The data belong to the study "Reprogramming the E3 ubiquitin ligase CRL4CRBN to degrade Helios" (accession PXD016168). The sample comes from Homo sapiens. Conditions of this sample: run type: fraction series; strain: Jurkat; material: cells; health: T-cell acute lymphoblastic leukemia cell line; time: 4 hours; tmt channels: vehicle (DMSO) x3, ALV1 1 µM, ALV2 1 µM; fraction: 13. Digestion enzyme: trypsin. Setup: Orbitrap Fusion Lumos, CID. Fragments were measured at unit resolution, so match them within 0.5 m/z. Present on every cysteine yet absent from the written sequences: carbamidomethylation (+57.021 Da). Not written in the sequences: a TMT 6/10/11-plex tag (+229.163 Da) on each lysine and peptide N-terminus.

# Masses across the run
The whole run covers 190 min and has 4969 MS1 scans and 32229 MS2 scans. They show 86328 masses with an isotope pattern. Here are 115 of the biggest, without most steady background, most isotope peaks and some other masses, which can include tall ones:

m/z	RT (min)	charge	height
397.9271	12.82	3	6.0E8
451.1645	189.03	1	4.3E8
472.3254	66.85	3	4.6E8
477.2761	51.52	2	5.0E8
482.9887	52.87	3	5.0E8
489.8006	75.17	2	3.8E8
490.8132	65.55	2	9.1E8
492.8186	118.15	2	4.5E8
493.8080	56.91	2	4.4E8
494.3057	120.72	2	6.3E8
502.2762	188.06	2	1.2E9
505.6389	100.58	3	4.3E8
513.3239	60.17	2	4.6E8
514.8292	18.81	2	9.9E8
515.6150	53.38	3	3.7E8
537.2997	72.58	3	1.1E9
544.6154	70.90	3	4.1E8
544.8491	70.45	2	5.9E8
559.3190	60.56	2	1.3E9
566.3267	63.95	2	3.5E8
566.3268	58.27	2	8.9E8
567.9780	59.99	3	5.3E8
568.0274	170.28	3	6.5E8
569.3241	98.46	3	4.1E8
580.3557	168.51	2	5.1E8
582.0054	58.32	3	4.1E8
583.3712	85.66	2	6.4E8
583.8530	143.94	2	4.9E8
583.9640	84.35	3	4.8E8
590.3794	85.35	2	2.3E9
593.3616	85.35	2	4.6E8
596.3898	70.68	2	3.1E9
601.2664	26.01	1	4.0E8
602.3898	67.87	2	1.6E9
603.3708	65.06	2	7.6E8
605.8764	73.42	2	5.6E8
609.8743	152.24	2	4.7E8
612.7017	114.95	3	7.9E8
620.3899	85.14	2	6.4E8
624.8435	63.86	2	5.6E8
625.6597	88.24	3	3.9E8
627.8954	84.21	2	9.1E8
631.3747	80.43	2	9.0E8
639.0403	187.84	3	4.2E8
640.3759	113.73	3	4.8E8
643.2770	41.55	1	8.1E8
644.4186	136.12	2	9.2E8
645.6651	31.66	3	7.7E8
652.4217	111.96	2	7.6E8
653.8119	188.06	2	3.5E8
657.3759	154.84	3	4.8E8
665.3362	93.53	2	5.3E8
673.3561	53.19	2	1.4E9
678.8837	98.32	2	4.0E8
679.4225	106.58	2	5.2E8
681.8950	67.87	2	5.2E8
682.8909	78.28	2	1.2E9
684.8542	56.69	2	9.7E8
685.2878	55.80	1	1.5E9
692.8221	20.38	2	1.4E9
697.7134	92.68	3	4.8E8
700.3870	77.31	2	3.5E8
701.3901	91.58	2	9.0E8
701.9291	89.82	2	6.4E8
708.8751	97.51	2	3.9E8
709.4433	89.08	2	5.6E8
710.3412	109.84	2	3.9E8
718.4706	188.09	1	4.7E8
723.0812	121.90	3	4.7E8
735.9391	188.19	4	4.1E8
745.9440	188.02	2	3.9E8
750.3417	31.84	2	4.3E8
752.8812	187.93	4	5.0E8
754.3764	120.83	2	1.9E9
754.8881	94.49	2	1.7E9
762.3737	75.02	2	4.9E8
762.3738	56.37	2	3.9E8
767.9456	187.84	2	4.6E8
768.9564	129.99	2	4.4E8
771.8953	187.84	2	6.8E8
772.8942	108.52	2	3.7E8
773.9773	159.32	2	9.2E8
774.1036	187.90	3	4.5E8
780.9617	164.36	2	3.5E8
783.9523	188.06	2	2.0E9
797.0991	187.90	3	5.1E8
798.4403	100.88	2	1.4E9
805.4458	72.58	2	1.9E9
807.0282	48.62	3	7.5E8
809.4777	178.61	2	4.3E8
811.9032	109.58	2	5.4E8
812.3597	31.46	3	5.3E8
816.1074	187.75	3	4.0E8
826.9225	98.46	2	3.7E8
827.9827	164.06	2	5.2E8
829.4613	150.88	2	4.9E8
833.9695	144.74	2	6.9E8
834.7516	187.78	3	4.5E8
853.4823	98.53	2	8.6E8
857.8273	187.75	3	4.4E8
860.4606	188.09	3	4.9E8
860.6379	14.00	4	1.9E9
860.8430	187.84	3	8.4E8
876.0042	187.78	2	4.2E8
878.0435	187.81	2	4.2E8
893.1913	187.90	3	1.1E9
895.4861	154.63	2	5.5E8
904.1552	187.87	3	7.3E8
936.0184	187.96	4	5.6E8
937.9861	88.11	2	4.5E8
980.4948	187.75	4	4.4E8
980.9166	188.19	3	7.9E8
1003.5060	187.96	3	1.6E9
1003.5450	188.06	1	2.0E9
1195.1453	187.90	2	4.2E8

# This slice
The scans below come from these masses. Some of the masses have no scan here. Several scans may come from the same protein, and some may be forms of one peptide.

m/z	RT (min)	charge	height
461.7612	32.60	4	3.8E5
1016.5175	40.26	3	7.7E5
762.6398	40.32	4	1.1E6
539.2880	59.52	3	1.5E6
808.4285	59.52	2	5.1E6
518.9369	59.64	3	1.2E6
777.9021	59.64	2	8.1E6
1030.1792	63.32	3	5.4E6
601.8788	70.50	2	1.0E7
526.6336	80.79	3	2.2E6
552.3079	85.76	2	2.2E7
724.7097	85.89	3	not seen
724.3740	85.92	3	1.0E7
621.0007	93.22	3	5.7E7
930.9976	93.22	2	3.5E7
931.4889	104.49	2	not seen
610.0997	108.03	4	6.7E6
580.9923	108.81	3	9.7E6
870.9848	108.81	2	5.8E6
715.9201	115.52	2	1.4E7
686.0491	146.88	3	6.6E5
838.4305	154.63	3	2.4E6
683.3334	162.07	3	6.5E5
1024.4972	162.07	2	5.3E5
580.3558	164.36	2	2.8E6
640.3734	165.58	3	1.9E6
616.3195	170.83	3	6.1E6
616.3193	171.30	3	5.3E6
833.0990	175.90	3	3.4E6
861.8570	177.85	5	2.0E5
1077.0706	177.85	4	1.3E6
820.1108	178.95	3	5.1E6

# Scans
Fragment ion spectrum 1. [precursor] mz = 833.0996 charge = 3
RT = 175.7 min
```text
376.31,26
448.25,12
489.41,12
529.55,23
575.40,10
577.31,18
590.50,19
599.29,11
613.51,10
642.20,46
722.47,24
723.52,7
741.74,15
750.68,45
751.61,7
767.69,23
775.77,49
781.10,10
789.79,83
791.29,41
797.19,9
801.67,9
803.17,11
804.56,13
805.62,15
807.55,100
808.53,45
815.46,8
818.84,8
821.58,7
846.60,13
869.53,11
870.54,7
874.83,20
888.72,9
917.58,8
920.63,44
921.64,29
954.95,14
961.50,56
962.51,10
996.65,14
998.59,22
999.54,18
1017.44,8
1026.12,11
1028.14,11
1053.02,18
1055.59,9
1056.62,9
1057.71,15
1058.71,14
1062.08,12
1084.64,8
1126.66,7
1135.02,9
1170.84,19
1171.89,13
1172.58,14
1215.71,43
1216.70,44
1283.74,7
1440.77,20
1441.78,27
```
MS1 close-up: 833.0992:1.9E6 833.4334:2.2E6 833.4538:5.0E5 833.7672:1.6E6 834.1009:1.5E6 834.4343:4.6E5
Fragment annotation: y1+ = 376.31; y2+ = 489.41; y7++ = 529.55; b3+ = 575.40; y3+ = 590.50; y9++ = 642.20; b4+ = 722.47; b4+ 13C = 723.52; y11++ = 750.68; b11++ = 789.79; y5+ = 807.55; y5+ 13C = 808.53; b5+ = 869.53; b5+ 13C = 870.54; b13++ = 874.83; y13++ = 888.72; y6+ = 920.63; y6+ 13C = 921.64; b6+ = 998.59; b6+ 13C = 999.54; b7+ = 1055.59; y7+ = 1057.71; b8+ = 1215.71; b10+ = 1440.77
Candidates, best first:
  TLMFFEGCPQHLGCTIK (confidence 99%)
Protein: 1-phosphatidylinositol 3-phosphate 5-kinase (PIKFYVE, Q9Y2I7)

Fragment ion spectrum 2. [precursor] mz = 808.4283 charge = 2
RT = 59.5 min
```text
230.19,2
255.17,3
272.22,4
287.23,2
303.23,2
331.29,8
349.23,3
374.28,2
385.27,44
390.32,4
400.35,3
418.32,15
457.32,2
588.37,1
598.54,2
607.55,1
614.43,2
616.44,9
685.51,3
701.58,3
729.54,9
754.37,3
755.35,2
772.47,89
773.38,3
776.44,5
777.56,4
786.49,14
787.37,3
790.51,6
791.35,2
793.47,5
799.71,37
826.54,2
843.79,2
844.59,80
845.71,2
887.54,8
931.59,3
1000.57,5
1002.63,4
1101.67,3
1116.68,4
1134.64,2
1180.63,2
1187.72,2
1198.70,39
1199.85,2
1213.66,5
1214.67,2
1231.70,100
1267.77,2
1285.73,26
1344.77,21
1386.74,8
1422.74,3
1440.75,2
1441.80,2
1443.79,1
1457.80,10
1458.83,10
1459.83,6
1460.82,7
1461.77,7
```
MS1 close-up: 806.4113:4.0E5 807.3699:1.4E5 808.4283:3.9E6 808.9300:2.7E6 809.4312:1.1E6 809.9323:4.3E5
Fragment annotation: y2-NH3+ = 255.17; y2+ = 272.22; a1+ = 303.23; b1+ = 331.29; y3+ = 385.27; a2+ = 390.32; b2-H2O+ = 400.35; b2+ = 418.32; y5+ = 614.43; b4+ = 616.44; y6+ = 685.51; a5+ = 701.58; b5+ = 729.54; y7-H2O+ = 754.37; y7+ = 772.47; y7+ 13C = 773.38; precursor-H2O++ = 799.71; b6-H2O+ = 826.54; b6+ = 844.59; b6+ 13C = 845.71; y8+ = 887.54; b7+ = 931.59; y9+ = 1000.57; b8+ = 1002.63; y10+ = 1101.67; b9+ = 1116.68; y11-H2O+ = 1180.63; y11+ = 1198.70; y11+ 13C = 1199.85; b10-H2O+ = 1213.66; b10+ = 1231.70; y12+ = 1285.73; b11+ = 1344.77; b12+ = 1441.80
Candidates, best first:
  TSPTLDSANDLPR (confidence 99%)
Protein: 1-phosphatidylinositol 3-phosphate 5-kinase (PIKFYVE, Q9Y2I7)

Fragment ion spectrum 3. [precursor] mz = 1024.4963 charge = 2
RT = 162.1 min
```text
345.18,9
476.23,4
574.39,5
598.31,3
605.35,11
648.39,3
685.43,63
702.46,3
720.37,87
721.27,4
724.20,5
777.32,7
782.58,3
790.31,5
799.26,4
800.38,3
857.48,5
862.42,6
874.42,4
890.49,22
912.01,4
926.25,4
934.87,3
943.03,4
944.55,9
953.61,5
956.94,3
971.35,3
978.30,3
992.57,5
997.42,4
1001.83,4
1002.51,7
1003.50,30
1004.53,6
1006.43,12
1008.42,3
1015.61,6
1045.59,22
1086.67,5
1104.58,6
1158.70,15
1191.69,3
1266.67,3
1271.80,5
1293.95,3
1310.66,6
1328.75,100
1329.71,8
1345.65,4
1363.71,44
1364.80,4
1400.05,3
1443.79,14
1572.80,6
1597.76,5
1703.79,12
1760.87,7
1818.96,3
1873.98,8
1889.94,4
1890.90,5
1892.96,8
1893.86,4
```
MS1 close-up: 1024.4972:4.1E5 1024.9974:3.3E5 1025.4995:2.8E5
Fragment annotation: b1+ = 345.18; b2+ = 476.23; y4+ = 598.31; b3+ = 605.35; y5+ = 685.43; b4-H2O+ = 702.46; b4+ = 720.37; b4+ 13C = 721.27; b5+ = 777.32; y7+ = 857.48; a6+ = 862.42; b6+ = 890.49; y8+ = 944.55; b7+ = 1003.50; b7+ 13C = 1004.53; precursor-H2O++ = 1015.61; y9+ = 1045.59; b8-H2O+ = 1086.67; b8+ = 1104.58; y10+ = 1158.70; b9+ = 1191.69; y11+ = 1271.80; y12-H2O+ = 1310.66; y12+ = 1328.75; y12+ 13C = 1329.71; b11-H2O+ = 1345.65; b11+ = 1363.71; b11+ 13C = 1364.80; y13+ = 1443.79; y14+ = 1572.80; b13+ = 1597.76; y15+ = 1703.79; b14+ = 1760.87; b15+ = 1873.98
Candidates, best first:
  DMEDGLITSGDSFYIR (confidence 99%)
Protein: Caspase recruitment domain-containing protein 11 (CARD11, Q9BXL7)

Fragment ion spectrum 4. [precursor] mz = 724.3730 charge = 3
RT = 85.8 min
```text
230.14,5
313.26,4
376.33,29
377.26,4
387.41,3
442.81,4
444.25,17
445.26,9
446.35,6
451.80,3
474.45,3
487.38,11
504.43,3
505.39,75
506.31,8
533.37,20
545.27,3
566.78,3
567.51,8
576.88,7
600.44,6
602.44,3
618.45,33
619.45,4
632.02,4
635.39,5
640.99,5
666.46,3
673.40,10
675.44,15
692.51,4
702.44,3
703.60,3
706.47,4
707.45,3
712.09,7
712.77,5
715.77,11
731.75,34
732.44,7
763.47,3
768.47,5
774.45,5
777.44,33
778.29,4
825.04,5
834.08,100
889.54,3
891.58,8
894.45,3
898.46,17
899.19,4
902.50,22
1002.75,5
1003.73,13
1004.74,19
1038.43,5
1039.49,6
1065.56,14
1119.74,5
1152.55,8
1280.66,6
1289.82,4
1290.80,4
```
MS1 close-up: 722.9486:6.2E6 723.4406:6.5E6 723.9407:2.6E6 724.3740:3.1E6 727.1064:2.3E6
Fragment annotation: y1+ = 376.33; y1+ 13C = 377.26; y2-H2O+ = 487.38; y2+ = 505.39; y2+ 13C = 506.31; b7++ = 533.37; b3+ = 545.27; b8++ = 576.88; y3-H2O+ = 600.44; y3+ = 618.45; y3+ 13C = 619.45; y8++ = 635.39; b9++ = 640.99; b4+ = 673.40; y4+ = 731.75; b11-H2O++ = 768.47; b5+ = 774.45; b11++ = 777.44; b12-H2O++ = 825.04; b12++ = 834.08; b13-H2O++ = 889.54; y5+ = 891.58; b13++ = 898.46; b6+ = 902.50; b7+ = 1065.56; b8+ = 1152.55; b9+ = 1280.66
Candidates, best first:
  DEAQTQYSQCLIEK (confidence 99%)
Protein: Caspase recruitment domain-containing protein 11 (CARD11, Q9BXL7)

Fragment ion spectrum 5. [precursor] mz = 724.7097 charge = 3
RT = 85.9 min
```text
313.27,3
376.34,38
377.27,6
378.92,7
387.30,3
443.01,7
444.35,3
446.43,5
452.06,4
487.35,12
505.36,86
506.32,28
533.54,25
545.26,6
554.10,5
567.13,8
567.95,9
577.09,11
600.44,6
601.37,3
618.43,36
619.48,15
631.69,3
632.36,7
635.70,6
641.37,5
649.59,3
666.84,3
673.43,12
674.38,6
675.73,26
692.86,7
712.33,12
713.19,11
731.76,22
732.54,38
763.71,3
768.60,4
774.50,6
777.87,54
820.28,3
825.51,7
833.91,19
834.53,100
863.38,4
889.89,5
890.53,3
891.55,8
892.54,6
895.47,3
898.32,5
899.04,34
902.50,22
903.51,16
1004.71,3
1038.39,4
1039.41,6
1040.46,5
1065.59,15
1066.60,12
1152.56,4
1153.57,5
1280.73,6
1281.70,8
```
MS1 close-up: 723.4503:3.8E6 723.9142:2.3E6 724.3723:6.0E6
Fragment annotation: y1+ = 376.34; y1+ 13C = 377.27; y2-H2O+ = 487.35; y2+ = 505.36; y2+ 13C = 506.32; b7++ = 533.54; b3+ = 545.26; y7++ = 554.10; b8-H2O++ = 567.95; b8++ = 577.09; y3-H2O+ = 600.44; y3-H2O+ 13C = 601.37; y3+ = 618.43; y3+ 13C = 619.48; b4+ = 673.43; b4+ 13C = 674.38; b5+ = 774.50; b12++ = 833.91; y5+ = 891.55; b6+ = 902.50; b6+ 13C = 903.51; b7+ = 1065.59; b7+ 13C = 1066.60; b8+ = 1152.56; b9+ = 1280.73
Candidates, best first:
  DEAQTQYSQCLIEK picked at isotope +1 (confidence 60%)
  DEAQTQ[Deamidated]YSQCLIEK (confidence 20%)
  DEAQTQYSQ[Deamidated]CLIEK (confidence 15%)
Protein: Caspase recruitment domain-containing protein 11 (CARD11, Q9BXL7)

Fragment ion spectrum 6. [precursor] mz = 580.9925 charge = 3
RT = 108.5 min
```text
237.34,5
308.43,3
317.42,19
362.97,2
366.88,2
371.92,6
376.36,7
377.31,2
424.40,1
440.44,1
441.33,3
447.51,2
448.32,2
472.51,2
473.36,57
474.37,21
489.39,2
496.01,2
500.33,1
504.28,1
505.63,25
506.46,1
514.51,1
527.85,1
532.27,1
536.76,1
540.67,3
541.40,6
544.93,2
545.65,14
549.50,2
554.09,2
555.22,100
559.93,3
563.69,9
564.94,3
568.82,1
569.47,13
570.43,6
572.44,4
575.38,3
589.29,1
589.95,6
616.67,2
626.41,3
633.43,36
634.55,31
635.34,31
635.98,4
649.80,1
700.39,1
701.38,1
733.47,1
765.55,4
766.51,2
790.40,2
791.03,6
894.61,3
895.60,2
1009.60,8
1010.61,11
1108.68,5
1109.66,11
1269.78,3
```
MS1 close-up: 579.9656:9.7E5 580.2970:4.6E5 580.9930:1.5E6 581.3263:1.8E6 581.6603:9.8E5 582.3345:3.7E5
Fragment annotation: y2++ = 237.34; y3++ = 317.42; y1+ = 376.36; y1+ 13C = 377.31; y2+ = 473.36; y2+ 13C = 474.37; b7++ = 505.63; a3+ = 541.40; b8++ = 555.22; b3+ = 569.47; b3+ 13C = 570.43; y3+ = 633.43; b5+ = 765.55; b5+ 13C = 766.51; b6+ = 894.61; b7+ = 1009.60; b8+ = 1108.68
Candidates, best first:
  EPLPVEDVCPK (confidence 98%)
Protein: A-kinase anchor protein 1, mitochondrial (AKAP1, Q92667)

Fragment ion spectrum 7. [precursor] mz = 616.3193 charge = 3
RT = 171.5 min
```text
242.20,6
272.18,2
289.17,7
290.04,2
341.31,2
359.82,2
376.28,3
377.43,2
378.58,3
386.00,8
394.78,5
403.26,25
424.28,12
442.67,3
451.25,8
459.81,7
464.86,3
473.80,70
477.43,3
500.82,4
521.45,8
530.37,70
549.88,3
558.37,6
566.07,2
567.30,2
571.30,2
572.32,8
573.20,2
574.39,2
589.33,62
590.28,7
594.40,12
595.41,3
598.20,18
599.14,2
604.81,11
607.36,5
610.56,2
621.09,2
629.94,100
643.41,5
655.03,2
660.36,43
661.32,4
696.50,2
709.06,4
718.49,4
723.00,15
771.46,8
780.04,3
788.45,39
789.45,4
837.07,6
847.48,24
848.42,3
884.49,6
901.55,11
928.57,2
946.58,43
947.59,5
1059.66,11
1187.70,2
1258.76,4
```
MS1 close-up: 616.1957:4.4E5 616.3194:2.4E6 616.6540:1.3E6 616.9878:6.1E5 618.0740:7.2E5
Fragment annotation: y2+ = 289.17; y6++ = 394.78; y3+ = 403.26; b5++ = 424.28; y7++ = 451.25; b6-H2O++ = 464.86; b6++ = 473.80; y8++ = 500.82; b7-H2O++ = 521.45; a3+ or b7++ = 530.37; b3+ = 558.37; y4-H2O+ = 571.30; y4-NH3+ = 572.32; y4-NH3+ 13C = 573.20; y4+ = 589.33; y4+ 13C = 590.28; b8++ = 594.40; b9++ = 629.94; y5-NH3+ = 643.41; y5+ = 660.36; y5+ 13C = 661.32; b4+ = 718.49; b10++ = 723.00; b11++ = 780.04; y6+ = 788.45; y6+ 13C = 789.45; b12++ = 837.07; b5+ = 847.48; b5+ 13C = 848.42; y7-NH3+ = 884.49; y7+ = 901.55; b6-H2O+ = 928.57; b6+ = 946.58; b6+ 13C = 947.59; b7+ = 1059.66; b8+ = 1187.70; b9+ = 1258.76
Candidates, best first:
  QSLCEVLQAWNNR (confidence 99%)
Protein: 1-phosphatidylinositol 3-phosphate 5-kinase (PIKFYVE, Q9Y2I7)

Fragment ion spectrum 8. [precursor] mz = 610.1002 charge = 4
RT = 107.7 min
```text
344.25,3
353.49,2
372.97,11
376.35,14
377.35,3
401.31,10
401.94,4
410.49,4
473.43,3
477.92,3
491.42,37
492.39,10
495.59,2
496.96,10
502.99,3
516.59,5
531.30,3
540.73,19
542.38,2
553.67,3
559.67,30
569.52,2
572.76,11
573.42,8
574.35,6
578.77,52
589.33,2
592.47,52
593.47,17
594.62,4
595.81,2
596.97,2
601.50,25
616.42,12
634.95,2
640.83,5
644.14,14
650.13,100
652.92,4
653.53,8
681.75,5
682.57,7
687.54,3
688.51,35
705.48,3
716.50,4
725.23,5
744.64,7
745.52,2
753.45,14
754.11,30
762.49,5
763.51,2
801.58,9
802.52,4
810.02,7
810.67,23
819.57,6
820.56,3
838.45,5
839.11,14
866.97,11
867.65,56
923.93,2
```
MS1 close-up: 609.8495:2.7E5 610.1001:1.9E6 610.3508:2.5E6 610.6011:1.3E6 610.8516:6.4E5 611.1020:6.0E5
Fragment annotation: y1+ = 376.35; y1+ 13C = 377.35; y2-H2O+ = 473.43; y2+ = 491.42; y2+ 13C = 492.39; b13+++ = 540.73; b14+++ = 559.67; b15+++ = 578.77; y3+ = 592.47; y3+ 13C = 593.47; b16+++ = 616.42; b17+++ = 650.13; y4-H2O+ = 687.54; b18+++ or y4-NH3+ = 688.51; y4+ = 705.48; b12++ = 753.45; y5+ = 762.49; y5+ 13C = 763.51; y6+ = 819.57; y6+ 13C = 820.56; b15++ = 866.97
Candidates, best first:
  HRPQVAIICGSGLGGLTDK (confidence 99%)
Protein: Purine nucleoside phosphorylase (PNP, P00491)

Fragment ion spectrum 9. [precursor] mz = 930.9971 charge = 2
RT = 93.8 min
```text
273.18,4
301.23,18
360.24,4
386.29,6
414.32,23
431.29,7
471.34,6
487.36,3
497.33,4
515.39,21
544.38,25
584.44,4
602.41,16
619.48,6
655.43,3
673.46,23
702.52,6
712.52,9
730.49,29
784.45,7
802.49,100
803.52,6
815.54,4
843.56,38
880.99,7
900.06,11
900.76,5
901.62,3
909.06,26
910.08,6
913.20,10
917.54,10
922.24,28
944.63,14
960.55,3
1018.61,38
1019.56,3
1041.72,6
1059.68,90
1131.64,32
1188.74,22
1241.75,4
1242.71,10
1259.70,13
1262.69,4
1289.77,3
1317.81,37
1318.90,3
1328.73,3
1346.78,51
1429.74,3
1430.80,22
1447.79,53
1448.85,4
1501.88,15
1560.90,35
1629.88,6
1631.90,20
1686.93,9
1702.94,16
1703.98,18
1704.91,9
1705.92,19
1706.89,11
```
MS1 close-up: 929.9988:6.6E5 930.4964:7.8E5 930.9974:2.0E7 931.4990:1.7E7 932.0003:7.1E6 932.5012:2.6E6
Fragment annotation: a1+ = 273.18; b1+ = 301.23; y3+ = 360.24; a2+ = 386.29; b2+ or y4-NH3+ = 414.32; y4+ = 431.29; a3+ = 487.36; b3-H2O+ = 497.33; b3+ = 515.39; y5+ = 544.38; b4-H2O+ = 584.44; b4+ = 602.41; y6-H2O+ = 655.43; y6+ = 673.46; a5+ = 702.52; b5-H2O+ = 712.52; b5+ = 730.49; y7-H2O+ = 784.45; y7+ = 802.49; y7+ 13C = 803.52; a6+ = 815.54; b6+ = 843.56; y8+ = 917.54; precursor-H2O++ = 922.24; b7+ = 944.63; y9+ = 1018.61; y9+ 13C = 1019.56; b8-H2O+ = 1041.72; b8+ = 1059.68; y10+ = 1131.64; b9+ = 1188.74; y11-H2O+ = 1241.75; y11-NH3+ = 1242.71; y11+ = 1259.70; a10+ = 1289.77; b10+ = 1317.81; b10+ 13C = 1318.90; y12-H2O+ = 1328.73; y12+ = 1346.78; y13-H2O+ = 1429.74; b11+ = 1430.80; y13+ = 1447.79; y13+ 13C = 1448.85; b12+ = 1501.88; y14+ = 1560.90; b13+ = 1629.88; b14+ = 1686.93
Candidates, best first:
  ALTSQLTDEELAQGR (confidence 99%)
Protein: NAD-dependent malic enzyme, mitochondrial (ME2, P23368)

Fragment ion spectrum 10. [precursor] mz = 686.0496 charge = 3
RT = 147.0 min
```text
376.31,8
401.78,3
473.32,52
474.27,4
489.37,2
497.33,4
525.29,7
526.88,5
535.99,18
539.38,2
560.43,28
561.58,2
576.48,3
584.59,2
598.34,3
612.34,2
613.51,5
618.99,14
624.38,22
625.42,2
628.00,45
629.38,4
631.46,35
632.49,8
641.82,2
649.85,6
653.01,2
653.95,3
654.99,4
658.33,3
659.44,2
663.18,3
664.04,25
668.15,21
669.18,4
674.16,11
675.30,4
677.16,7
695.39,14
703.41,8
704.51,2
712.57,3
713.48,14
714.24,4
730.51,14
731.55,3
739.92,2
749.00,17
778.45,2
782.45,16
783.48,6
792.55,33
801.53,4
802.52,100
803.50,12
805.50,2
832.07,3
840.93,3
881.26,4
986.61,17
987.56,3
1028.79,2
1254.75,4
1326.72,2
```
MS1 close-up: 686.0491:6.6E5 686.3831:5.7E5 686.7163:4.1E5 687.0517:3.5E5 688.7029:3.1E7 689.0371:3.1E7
Fragment annotation: y1+ = 376.31; y2+ or a3+ = 473.32; y8++ = 535.99; y3+ = 560.43; y3+ 13C = 561.58; y4-H2O+ = 613.51; y10-H2O++ = 618.99; y10++ = 628.00; y4+ = 631.46; y4+ 13C = 632.49; b11++ = 664.04; b5+ = 703.41; b5+ 13C = 704.51; y5-H2O+ = 712.57; y5+ = 730.51; y5+ 13C = 731.55; b13++ = 749.00; y13++ = 778.45; b14++ = 792.55; b6+ = 802.52; b6+ 13C = 803.50; b8+ = 986.61; b8+ 13C = 987.56; y10+ = 1254.75; b11+ = 1326.72
Candidates, best first:
  SPSMAVPSPGWVASPK (confidence 99%)
Protein: B-cell CLL/lymphoma 9-like protein (BCL9L, Q86UU0)

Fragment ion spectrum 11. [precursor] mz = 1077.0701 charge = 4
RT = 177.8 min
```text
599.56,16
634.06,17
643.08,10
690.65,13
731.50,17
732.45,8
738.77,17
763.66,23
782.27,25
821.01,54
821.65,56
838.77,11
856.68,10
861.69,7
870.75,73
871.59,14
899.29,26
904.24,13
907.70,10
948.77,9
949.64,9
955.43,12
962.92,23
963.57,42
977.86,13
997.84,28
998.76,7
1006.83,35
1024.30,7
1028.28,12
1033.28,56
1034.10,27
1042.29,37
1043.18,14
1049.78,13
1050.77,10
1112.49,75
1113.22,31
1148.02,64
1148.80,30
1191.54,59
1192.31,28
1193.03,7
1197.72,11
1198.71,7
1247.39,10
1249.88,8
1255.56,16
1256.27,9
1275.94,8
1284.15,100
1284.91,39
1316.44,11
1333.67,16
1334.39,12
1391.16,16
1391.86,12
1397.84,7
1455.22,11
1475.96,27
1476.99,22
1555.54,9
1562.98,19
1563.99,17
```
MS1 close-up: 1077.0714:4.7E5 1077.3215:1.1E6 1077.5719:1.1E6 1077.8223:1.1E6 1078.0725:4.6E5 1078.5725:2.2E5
Fragment annotation: b9++ = 599.56; b10++ = 643.08; b5+ = 731.50; b5+ 13C = 732.45; b12++ = 763.66; b13++ = 821.01; y12++ = 838.77; b14++ = 870.75; b15++ = 899.29; y13++ = 904.24; y5+ = 948.77; b7+ = 955.43; b17++ = 1006.83; y15++ = 1028.28; b18-H2O++ = 1033.28; b18++ = 1042.29; y6+ = 1049.78; y6+ 13C = 1050.77; y17++ = 1112.49; y18++ = 1148.02; y7+ = 1148.80; y19++ = 1191.54; b9+ = 1197.72; b9+ 13C = 1198.71; y8+ = 1249.88; y20++ = 1255.56; y21++ = 1284.15; y23++ = 1391.16; b11+ = 1397.84; b26-H2O++ or y24++ = 1455.22; y10+ = 1475.96; y10+ 13C = 1476.99; y11+ = 1562.98; y11+ 13C = 1563.99
Candidates, best first:
  GISEDSHLESLQDVGQSAAPTFMISPETVTGTGKK (confidence 99%)
Protein: Microtubule-associated protein 4 (MAP4, P27816)

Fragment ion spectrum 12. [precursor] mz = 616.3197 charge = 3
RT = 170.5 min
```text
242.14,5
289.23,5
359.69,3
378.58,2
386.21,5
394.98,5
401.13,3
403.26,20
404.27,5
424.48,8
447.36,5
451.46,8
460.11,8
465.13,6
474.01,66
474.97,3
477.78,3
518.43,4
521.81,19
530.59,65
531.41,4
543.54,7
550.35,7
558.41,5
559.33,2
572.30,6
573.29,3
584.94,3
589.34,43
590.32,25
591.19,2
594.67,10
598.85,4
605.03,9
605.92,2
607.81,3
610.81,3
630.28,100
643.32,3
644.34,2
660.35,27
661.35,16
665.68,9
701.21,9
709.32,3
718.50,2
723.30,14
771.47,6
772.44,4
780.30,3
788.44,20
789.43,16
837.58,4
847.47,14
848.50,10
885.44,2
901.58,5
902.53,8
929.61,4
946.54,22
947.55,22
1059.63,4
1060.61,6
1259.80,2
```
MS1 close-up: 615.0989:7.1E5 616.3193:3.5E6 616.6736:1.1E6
Same precursor as scan 7. Shared peaks include that scan's y2+, y3+, y4+, y5+, y6+, y6++, y7+ and y7++.
Fragment annotation: y2+ = 289.23; y6++ = 394.98; y3+ = 403.26; y3+ 13C = 404.27; b5++ = 424.48; y7++ = 451.46; b6++ = 474.01; b7++ = 530.59; b3+ = 558.41; y4-NH3+ = 572.30; y4-NH3+ 13C = 573.29; y4+ = 589.34; b8++ = 594.67; b9++ = 630.28; y5-NH3+ = 643.32; y5+ = 660.35; b4+ = 718.50; b10++ = 723.30; y6+ = 788.44; b5+ = 847.47; b5+ 13C = 848.50; y7+ = 901.58; b6+ = 946.54; b7+ = 1059.63
Candidates, best first:
  QSLCEVLQAWNNR (confidence 99%)
Protein: 1-phosphatidylinositol 3-phosphate 5-kinase (PIKFYVE, Q9Y2I7)

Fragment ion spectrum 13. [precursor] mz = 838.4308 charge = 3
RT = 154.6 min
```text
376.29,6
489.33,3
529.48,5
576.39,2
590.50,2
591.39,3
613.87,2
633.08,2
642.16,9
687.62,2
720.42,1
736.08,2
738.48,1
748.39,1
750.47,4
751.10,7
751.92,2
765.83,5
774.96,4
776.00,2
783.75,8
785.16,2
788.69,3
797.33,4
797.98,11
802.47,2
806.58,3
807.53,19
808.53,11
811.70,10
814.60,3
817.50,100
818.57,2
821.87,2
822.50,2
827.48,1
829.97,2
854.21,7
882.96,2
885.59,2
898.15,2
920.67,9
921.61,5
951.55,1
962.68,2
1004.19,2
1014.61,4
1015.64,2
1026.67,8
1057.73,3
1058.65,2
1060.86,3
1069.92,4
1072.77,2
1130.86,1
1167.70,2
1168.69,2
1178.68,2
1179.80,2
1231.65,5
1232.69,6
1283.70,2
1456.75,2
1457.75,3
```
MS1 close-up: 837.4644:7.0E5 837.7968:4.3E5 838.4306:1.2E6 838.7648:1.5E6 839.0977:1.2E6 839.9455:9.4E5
Against scan 1, this peptide measures about 15.99 Da heavier. Shared peaks include that scan's y1+, y2+, y3+, y5+, y6+, y7+, y7++ and y9++. Moved by the same mass: that scan's b3+ to 591.39, b4+ to 738.48, b5+ to 885.59, b6+ to 1014.61, b8+ to 1231.65.
Fragment annotation: y1+ = 376.29; y2+ = 489.33; y7++ = 529.48; y3+ = 590.50; b3+ = 591.39; y9++ = 642.16; b4+ = 738.48; y5+ = 807.53; y5+ 13C = 808.53; b12++ = 854.21; b5+ = 885.59; y6+ = 920.67; y6+ 13C = 921.61; b6+ = 1014.61; b6+ 13C = 1015.64; y15-H2O++ = 1026.67; y7+ = 1057.73; y7+ 13C = 1058.65; b8+ = 1231.65; b10+ = 1456.75
Candidates, best first:
  TLM[Oxidation]FFEGCPQHLGCTIK (confidence 99%)
Protein: 1-phosphatidylinositol 3-phosphate 5-kinase (PIKFYVE, Q9Y2I7)

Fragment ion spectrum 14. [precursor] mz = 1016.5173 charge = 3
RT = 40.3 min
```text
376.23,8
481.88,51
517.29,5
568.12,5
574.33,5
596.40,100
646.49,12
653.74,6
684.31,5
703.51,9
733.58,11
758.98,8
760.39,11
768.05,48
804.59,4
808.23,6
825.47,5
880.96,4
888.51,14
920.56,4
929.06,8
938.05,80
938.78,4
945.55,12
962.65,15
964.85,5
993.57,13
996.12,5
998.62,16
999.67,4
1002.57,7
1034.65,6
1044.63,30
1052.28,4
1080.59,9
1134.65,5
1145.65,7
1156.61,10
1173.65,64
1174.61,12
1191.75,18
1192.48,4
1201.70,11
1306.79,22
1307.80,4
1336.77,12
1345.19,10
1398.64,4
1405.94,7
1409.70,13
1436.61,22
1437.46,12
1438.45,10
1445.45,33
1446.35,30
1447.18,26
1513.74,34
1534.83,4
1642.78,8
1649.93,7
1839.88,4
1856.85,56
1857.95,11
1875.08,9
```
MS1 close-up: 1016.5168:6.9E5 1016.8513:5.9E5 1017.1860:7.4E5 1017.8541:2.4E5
Fragment annotation: y1+ = 376.23; y4++ = 481.88; b3+ = 517.29; y6++ = 568.12; y7++ = 596.40; b4+ = 646.49; y9++ = 703.51; y2+ = 733.58; b5+ = 760.39; y10++ = 768.05; y11++ = 825.47; b6+ = 888.51; b15++ or y13-H2O++ = 929.06; y13++ = 938.05; b7+ = 945.55; y4+ = 962.65; y14-H2O++ = 993.57; y14++ = 1002.57; b18-H2O++ = 1034.65; b8+ = 1044.63; y15++ = 1052.28; y16++ = 1080.59; y6+ = 1134.65; a9+ = 1145.65; b9-NH3+ = 1156.61; b9+ = 1173.65; b9+ 13C = 1174.61; y7+ = 1191.75; y18++ = 1201.70; y8+ = 1306.79; b21++ = 1336.77; y21++ = 1345.19; b11+ = 1398.64; y9+ = 1405.94; b12+ = 1513.74; y10+ = 1534.83; b13+ = 1642.78; y11+ = 1649.93; b15-NH3+ = 1839.88; b15+ = 1856.85; b15+ 13C = 1857.95; y13+ = 1875.08
Candidates, best first:
  EGTENQGVEPQDEVDGGDTQKK (confidence 99%)
Protein: 1-phosphatidylinositol 3-phosphate 5-kinase (PIKFYVE, Q9Y2I7)

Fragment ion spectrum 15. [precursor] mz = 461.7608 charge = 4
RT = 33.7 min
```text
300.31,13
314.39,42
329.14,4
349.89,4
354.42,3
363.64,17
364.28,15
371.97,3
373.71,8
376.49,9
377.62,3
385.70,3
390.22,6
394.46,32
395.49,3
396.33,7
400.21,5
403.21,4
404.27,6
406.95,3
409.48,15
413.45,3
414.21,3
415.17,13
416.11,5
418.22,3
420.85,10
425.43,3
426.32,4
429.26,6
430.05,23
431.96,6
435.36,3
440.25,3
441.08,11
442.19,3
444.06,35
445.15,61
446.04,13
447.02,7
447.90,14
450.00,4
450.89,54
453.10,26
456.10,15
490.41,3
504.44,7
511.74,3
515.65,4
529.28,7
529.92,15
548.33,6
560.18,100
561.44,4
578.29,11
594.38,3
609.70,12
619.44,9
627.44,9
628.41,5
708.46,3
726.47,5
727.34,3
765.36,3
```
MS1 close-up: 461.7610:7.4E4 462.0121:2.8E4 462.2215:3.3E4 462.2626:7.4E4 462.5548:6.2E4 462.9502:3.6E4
Fragment annotation: b3++ = 314.39; y1+ = 376.49; y1+ 13C = 377.62; y5++ = 394.46; b9+++ = 409.48; b10+++ = 447.90; b2+ = 490.41; y2+ = 504.44; y8++ = 560.18; b8++ = 578.29; y9++ = 609.70; y3+ = 619.44; b3+ = 627.44
Candidates, best first:
  YPHVPPHPADQK (confidence 98%)
Protein: 1-phosphatidylinositol 3-phosphate 5-kinase (PIKFYVE, Q9Y2I7)

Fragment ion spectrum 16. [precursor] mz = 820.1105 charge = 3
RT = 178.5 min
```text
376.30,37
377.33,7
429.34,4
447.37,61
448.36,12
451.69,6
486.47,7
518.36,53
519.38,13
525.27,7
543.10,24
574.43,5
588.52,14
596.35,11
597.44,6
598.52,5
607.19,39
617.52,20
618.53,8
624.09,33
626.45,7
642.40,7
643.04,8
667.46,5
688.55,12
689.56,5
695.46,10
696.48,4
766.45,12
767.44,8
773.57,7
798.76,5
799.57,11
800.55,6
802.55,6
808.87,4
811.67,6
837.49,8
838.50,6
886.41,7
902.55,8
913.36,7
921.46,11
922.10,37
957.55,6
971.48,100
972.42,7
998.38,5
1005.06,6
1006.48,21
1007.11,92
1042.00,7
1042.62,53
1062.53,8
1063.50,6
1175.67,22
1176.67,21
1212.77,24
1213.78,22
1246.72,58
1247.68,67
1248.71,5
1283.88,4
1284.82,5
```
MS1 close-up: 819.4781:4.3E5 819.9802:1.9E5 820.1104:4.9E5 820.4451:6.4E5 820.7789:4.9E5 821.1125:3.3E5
Fragment annotation: y1+ = 376.30; y1+ 13C = 377.33; y2-H2O+ = 429.34; y2+ = 447.37; y2+ 13C = 448.36; y3+ = 518.36; y3+ 13C = 519.38; b8++ = 588.52; y10++ = 607.19; y4+ = 617.52; y4+ 13C = 618.53; b9++ = 624.09; b4+ = 626.45; y11++ = 642.40; y5+ = 688.55; y5+ 13C = 689.56; b5+ = 773.57; y6-H2O+ = 799.57; b6+ = 902.55; b15++ = 921.46; b16++ = 971.48; b17++ = 1006.48; b18++ = 1042.00; b7+ = 1062.53; b7+ 13C = 1063.50; b8+ = 1175.67; y10+ = 1212.77; y10+ 13C = 1213.78; b9+ = 1246.72; y11+ = 1283.88
Candidates, best first:
  NPNAFECIAPANIEAVAAK (confidence 99%)
Protein: Caspase recruitment domain-containing protein 11 (CARD11, Q9BXL7)

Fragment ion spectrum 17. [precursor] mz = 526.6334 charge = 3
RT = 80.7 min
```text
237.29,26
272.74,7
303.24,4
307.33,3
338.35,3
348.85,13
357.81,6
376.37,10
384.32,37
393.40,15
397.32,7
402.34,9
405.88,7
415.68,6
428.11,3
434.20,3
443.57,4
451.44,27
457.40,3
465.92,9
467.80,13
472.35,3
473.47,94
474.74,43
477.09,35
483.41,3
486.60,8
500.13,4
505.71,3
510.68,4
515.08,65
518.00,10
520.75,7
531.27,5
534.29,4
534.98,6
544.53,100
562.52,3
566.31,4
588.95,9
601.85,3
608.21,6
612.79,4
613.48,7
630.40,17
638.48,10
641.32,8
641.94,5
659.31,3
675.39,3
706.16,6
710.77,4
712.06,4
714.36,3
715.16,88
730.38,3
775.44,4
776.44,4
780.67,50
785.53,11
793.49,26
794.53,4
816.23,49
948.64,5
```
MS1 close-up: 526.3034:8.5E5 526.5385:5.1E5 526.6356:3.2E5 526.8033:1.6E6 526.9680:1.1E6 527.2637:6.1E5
Fragment annotation: y2+ = 303.24; y3-H2O+ or b6-H2O++ = 384.32; b6++ = 393.40; y6++ = 397.32; y3+ = 402.34; a3+ = 457.40; b7-H2O++ = 465.92; b7++ = 474.74; y8++ = 483.41; y4+ = 531.27; b9++ = 588.95; y5+ = 630.40; b10++ = 638.48; b5+ = 714.36; b6+ = 785.53; y6+ = 793.49; y6+ 13C = 794.53; b7+ = 948.64
Candidates, best first:
  AALQTAYVEVQR (confidence 90%)
Protein: Zinc finger protein 106 (ZNF106, Q9H2Y7)

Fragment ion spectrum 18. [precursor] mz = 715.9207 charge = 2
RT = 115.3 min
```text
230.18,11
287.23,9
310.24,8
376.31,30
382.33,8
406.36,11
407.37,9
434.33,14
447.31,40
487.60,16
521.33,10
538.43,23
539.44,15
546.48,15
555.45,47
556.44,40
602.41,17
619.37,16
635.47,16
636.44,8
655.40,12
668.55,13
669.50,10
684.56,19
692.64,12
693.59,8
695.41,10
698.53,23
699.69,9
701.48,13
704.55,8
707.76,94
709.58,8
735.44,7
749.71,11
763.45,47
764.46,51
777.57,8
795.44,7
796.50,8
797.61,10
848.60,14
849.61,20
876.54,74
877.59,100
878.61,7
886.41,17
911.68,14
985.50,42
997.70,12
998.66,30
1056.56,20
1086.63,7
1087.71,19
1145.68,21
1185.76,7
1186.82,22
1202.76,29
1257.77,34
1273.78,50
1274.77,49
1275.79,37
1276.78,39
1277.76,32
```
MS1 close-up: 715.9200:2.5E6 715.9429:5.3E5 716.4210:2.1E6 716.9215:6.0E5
Fragment annotation: b1+ = 287.23; a2+ = 406.36; b2+ = 434.33; b3+ = 521.33; y5-NH3+ = 538.43; y5+ = 555.45; b4+ = 635.47; b4+ 13C = 636.44; y6+ = 668.55; precursor-NH3++ = 707.76; a5+ = 735.44; b5+ = 763.45; y7+ = 796.50; b6+ = 876.54; y9+ = 997.70; b8+ = 1086.63; b9+ = 1185.76
Candidates, best first:
  GFSNQIPLVAR (confidence 99%)
Protein: Signal peptide peptidase-like 2B (SPPL2B, Q8TCT7)

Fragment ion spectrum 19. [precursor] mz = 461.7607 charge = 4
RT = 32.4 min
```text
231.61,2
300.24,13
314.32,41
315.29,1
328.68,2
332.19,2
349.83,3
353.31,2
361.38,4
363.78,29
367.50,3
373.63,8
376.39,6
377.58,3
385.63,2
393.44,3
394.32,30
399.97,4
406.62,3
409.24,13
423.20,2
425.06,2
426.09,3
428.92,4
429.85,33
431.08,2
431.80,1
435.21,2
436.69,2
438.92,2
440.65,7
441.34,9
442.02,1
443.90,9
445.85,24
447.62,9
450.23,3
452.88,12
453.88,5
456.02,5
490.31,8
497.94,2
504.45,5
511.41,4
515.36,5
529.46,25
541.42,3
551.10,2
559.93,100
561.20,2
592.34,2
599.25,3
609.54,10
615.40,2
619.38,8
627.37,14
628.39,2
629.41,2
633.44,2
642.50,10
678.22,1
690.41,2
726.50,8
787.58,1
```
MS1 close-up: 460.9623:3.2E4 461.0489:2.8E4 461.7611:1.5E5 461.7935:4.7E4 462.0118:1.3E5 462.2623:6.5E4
Same precursor as scan 15. Shared peaks include that scan's b9+++, b10+++, y1+, y2+, y3+, y5++, y8++ and y9++.
Fragment annotation: b3++ = 314.32; b4++ = 363.78; y8+++ = 373.63; y1+ = 376.39; y5++ = 394.32; b9+++ = 409.24; b10+++ = 447.62; b2+ = 490.31; y2+ = 504.45; y7++ = 511.41; b7++ = 529.46; y8++ = 559.93; y9++ = 609.54; y3+ = 619.38; b3+ = 627.37; b3+ 13C = 628.39
Candidates, best first:
  YPHVPPHPADQK (confidence 99%)
Protein: 1-phosphatidylinositol 3-phosphate 5-kinase (PIKFYVE, Q9Y2I7)

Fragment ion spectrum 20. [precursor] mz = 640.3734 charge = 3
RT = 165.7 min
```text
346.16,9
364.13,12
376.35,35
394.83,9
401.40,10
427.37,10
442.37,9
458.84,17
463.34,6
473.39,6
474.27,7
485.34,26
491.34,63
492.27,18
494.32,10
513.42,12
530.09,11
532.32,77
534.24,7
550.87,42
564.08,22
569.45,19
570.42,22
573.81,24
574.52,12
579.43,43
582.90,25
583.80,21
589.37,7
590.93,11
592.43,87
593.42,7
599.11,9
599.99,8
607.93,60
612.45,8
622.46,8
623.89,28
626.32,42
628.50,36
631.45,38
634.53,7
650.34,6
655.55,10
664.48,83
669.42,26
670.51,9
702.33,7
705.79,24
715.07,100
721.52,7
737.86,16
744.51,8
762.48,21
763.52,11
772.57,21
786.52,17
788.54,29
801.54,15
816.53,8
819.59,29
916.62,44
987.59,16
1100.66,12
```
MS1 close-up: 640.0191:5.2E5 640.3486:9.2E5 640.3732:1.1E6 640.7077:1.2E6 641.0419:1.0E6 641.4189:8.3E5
Relative to scan 8, the neutral mass is about 518.27 Da lighter. Shared peaks include that scan's y1+, y2+, y3+, y5+ and y6+. Shifted by that mass, divided by the ion's charge: that scan's b12++ to 494.32 (b8++ here), b15++ to 607.93 (b11++ here).
Fragment annotation: y1+ = 376.35; y2-H2O+ = 473.39; y2-NH3+ = 474.27; a3+ or b8-H2O++ = 485.34; y2+ = 491.34; y2+ 13C = 492.27; b8++ = 494.32; b3+ = 513.42; b9++ = 550.87; b10-H2O++ = 570.42; b10++ = 579.43; y3+ = 592.43; y3+ 13C = 593.42; b11-H2O++ = 599.11; b11++ = 607.93; precursor-H2O+++ = 634.53; b12-H2O++ = 655.55; b12++ = 664.48; b13++ = 715.07; y5-H2O+ = 744.51; y5+ = 762.48; y5+ 13C = 763.52; b14++ = 772.57; b5+ = 786.52; y6-H2O+ = 801.54; y6+ = 819.59; b8+ = 987.59; b9+ = 1100.66
Candidates, best first:
  VAIICGSGLGGLTDK (confidence 99%)
Protein: Purine nucleoside phosphorylase (PNP, P00491)

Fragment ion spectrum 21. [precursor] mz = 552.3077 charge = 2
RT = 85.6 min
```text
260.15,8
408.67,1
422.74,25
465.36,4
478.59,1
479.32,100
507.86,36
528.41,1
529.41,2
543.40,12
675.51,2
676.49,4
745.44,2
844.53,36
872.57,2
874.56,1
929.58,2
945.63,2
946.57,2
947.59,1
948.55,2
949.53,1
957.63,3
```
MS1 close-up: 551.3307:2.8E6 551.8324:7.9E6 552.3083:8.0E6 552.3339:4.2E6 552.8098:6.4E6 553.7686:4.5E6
Fragment annotation: precursor-H2O++ = 543.40; b7+ = 929.58
Candidates, best first:
  LGGLM[Oxidation]DPR (confidence 60%)
  other (confidence 40%)
Protein: DNA-directed RNA polymerase II subunit RPB1 (POLR2A, P24928), if the peptide is right

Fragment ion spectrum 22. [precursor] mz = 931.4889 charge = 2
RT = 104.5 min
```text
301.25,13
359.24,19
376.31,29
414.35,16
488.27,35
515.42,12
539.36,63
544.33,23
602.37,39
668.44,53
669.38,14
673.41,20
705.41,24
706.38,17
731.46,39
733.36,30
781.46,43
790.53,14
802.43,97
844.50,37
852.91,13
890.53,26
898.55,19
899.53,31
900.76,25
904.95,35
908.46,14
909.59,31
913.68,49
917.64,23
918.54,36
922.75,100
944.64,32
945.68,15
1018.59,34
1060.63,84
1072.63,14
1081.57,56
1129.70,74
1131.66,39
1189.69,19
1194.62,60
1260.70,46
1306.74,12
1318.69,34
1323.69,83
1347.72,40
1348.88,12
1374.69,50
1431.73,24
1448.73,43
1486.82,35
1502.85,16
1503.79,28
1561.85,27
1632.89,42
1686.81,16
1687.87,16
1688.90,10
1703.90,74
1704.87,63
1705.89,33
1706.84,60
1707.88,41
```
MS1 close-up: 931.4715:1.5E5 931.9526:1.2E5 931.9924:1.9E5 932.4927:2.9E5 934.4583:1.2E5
Relative to scan 9, the neutral mass is about 0.98 Da heavier. The peaks in common include that scan's b1+, b3+, b4+, y5+, y6+, y7+, y9+ and y10+.
Fragment annotation: b1+ = 301.25; b2+ = 414.35; b3+ = 515.42; y5+ = 544.33; b4+ = 602.37; y6+ = 673.41; b5+ = 731.46; y14++ = 781.46; y7+ = 802.43; b6+ = 844.50; a7+ or y8+ = 917.64; precursor-H2O++ = 922.75; y9+ = 1018.59; b8+ = 1060.63; y10+ = 1131.66; b9+ = 1189.69; y11+ = 1260.70; b10+ = 1318.69; y12+ = 1347.72; y12+ 13C = 1348.88; b11+ or y13-NH3+ = 1431.73; y13+ = 1448.73; b12+ = 1502.85; y14+ = 1561.85
Candidates, best first:
  ALTSQ[Deamidated]LTDEELAQGR (confidence 99%)
Protein: NAD-dependent malic enzyme, mitochondrial (ME2, P23368)

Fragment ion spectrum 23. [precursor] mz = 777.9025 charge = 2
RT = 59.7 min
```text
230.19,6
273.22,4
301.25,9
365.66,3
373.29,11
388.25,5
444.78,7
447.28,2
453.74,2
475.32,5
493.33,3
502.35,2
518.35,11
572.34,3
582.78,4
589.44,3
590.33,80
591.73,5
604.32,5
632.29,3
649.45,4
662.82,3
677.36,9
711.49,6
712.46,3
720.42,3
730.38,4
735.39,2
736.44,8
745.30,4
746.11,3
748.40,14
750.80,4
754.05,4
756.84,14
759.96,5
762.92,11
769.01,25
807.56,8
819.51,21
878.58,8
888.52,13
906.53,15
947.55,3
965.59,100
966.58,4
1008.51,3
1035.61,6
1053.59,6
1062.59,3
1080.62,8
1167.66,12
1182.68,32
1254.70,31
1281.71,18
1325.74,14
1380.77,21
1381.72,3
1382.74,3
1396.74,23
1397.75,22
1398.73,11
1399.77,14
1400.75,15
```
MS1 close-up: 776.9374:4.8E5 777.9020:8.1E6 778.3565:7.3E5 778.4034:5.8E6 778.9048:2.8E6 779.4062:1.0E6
Fragment annotation: a1+ = 273.22; b1+ = 301.25; y3+ = 373.29; b2+ = 388.25; a3+ = 447.28; b3+ = 475.32; y4+ = 502.35; b4-H2O+ = 572.34; b4+ = 590.33; b5+ = 677.36; a6+ = 720.42; b6-H2O+ = 730.38; y6+ = 736.44; b6+ = 748.40; precursor-H2O++ = 769.01; y7+ = 807.56; b7+ = 819.51; y8+ = 878.58; b8-H2O+ = 888.52; b8+ = 906.53; y9-H2O+ = 947.55; y9+ = 965.59; y9+ 13C = 966.58; b9-H2O+ = 1035.61; b9+ = 1053.59; y10-H2O+ = 1062.59; y10+ = 1080.62; y11+ = 1167.66; b10+ = 1182.68; y12+ = 1254.70; b11+ = 1281.71; b12+ = 1380.77; b12+ 13C = 1381.72
Candidates, best first:
  ASSDSAASFEVVR (confidence 99%)
Protein: Zinc finger protein 106 (ZNF106, Q9H2Y7)

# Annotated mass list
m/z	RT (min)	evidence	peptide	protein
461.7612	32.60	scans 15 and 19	YPHVPPHPADQK	PIKFYVE
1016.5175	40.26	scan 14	EGTENQGVEPQDEVDGGDTQKK	PIKFYVE
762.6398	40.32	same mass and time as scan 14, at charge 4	EGTENQGVEPQDEVDGGDTQKK	PIKFYVE
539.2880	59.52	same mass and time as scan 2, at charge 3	TSPTLDSANDLPR	PIKFYVE
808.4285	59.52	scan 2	TSPTLDSANDLPR	PIKFYVE
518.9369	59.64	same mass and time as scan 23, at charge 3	ASSDSAASFEVVR	ZNF106
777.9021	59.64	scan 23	ASSDSAASFEVVR	ZNF106
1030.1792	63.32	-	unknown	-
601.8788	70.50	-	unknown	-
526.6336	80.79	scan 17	AALQTAYVEVQR	ZNF106
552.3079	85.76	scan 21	LGGLM[Oxidation]DPR (uncertain)	POLR2A, if the peptide is right
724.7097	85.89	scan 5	DEAQTQYSQCLIEK picked at isotope +1 (uncertain)	CARD11
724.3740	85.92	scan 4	DEAQTQYSQCLIEK	CARD11
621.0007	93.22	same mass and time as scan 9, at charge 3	ALTSQLTDEELAQGR	ME2
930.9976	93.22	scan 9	ALTSQLTDEELAQGR	ME2
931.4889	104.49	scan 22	ALTSQ[Deamidated]LTDEELAQGR	ME2
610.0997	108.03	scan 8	HRPQVAIICGSGLGGLTDK	PNP
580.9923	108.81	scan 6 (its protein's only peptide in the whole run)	EPLPVEDVCPK	AKAP1 (rests on one peptide)
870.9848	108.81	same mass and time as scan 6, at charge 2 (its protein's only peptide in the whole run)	EPLPVEDVCPK	AKAP1 (rests on one peptide)
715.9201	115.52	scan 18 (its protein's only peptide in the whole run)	GFSNQIPLVAR	SPPL2B (rests on one peptide)
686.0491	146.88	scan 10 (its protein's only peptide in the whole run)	SPSMAVPSPGWVASPK	BCL9L (rests on one peptide)
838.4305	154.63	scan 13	TLM[Oxidation]FFEGCPQHLGCTIK	PIKFYVE
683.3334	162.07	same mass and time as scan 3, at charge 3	DMEDGLITSGDSFYIR	CARD11
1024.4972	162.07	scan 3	DMEDGLITSGDSFYIR	CARD11
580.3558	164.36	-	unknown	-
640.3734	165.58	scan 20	VAIICGSGLGGLTDK	PNP
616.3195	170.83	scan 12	QSLCEVLQAWNNR	PIKFYVE
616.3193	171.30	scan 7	QSLCEVLQAWNNR	PIKFYVE
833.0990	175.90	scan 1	TLMFFEGCPQHLGCTIK	PIKFYVE
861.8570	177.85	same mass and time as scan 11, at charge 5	GISEDSHLESLQDVGQSAAPTFMISPETVTGTGKK	MAP4
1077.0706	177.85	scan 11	GISEDSHLESLQDVGQSAAPTFMISPETVTGTGKK	MAP4
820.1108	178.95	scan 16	NPNAFECIAPANIEAVAAK	CARD11

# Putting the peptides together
- Scans 1, 2, 7, 12, 13, 14, 15 and 19: 5 peptides of 1-phosphatidylinositol 3-phosphate 5-kinase (PIKFYVE, Q9Y2I7). These scans cover residues 7-19, 534-545, 824-840, 1495-1507 and 1781-1802 of its 2098 residues.
- Scans 3, 4, 5 and 16: 3 peptides of Caspase recruitment domain-containing protein 11 (CARD11, Q9BXL7). These scans cover residues 387-400, 764-779 and 1030-1048 of its 1154 residues.
- Scans 8 and 20: 2 peptides of Purine nucleoside phosphorylase (PNP, P00491). These scans cover residues 23-41 of its 289 residues.
- Scans 17 and 23: 2 peptides of Zinc finger protein 106 (ZNF106, Q9H2Y7). These scans cover residues 418-430 and 1079-1090 of its 1883 residues.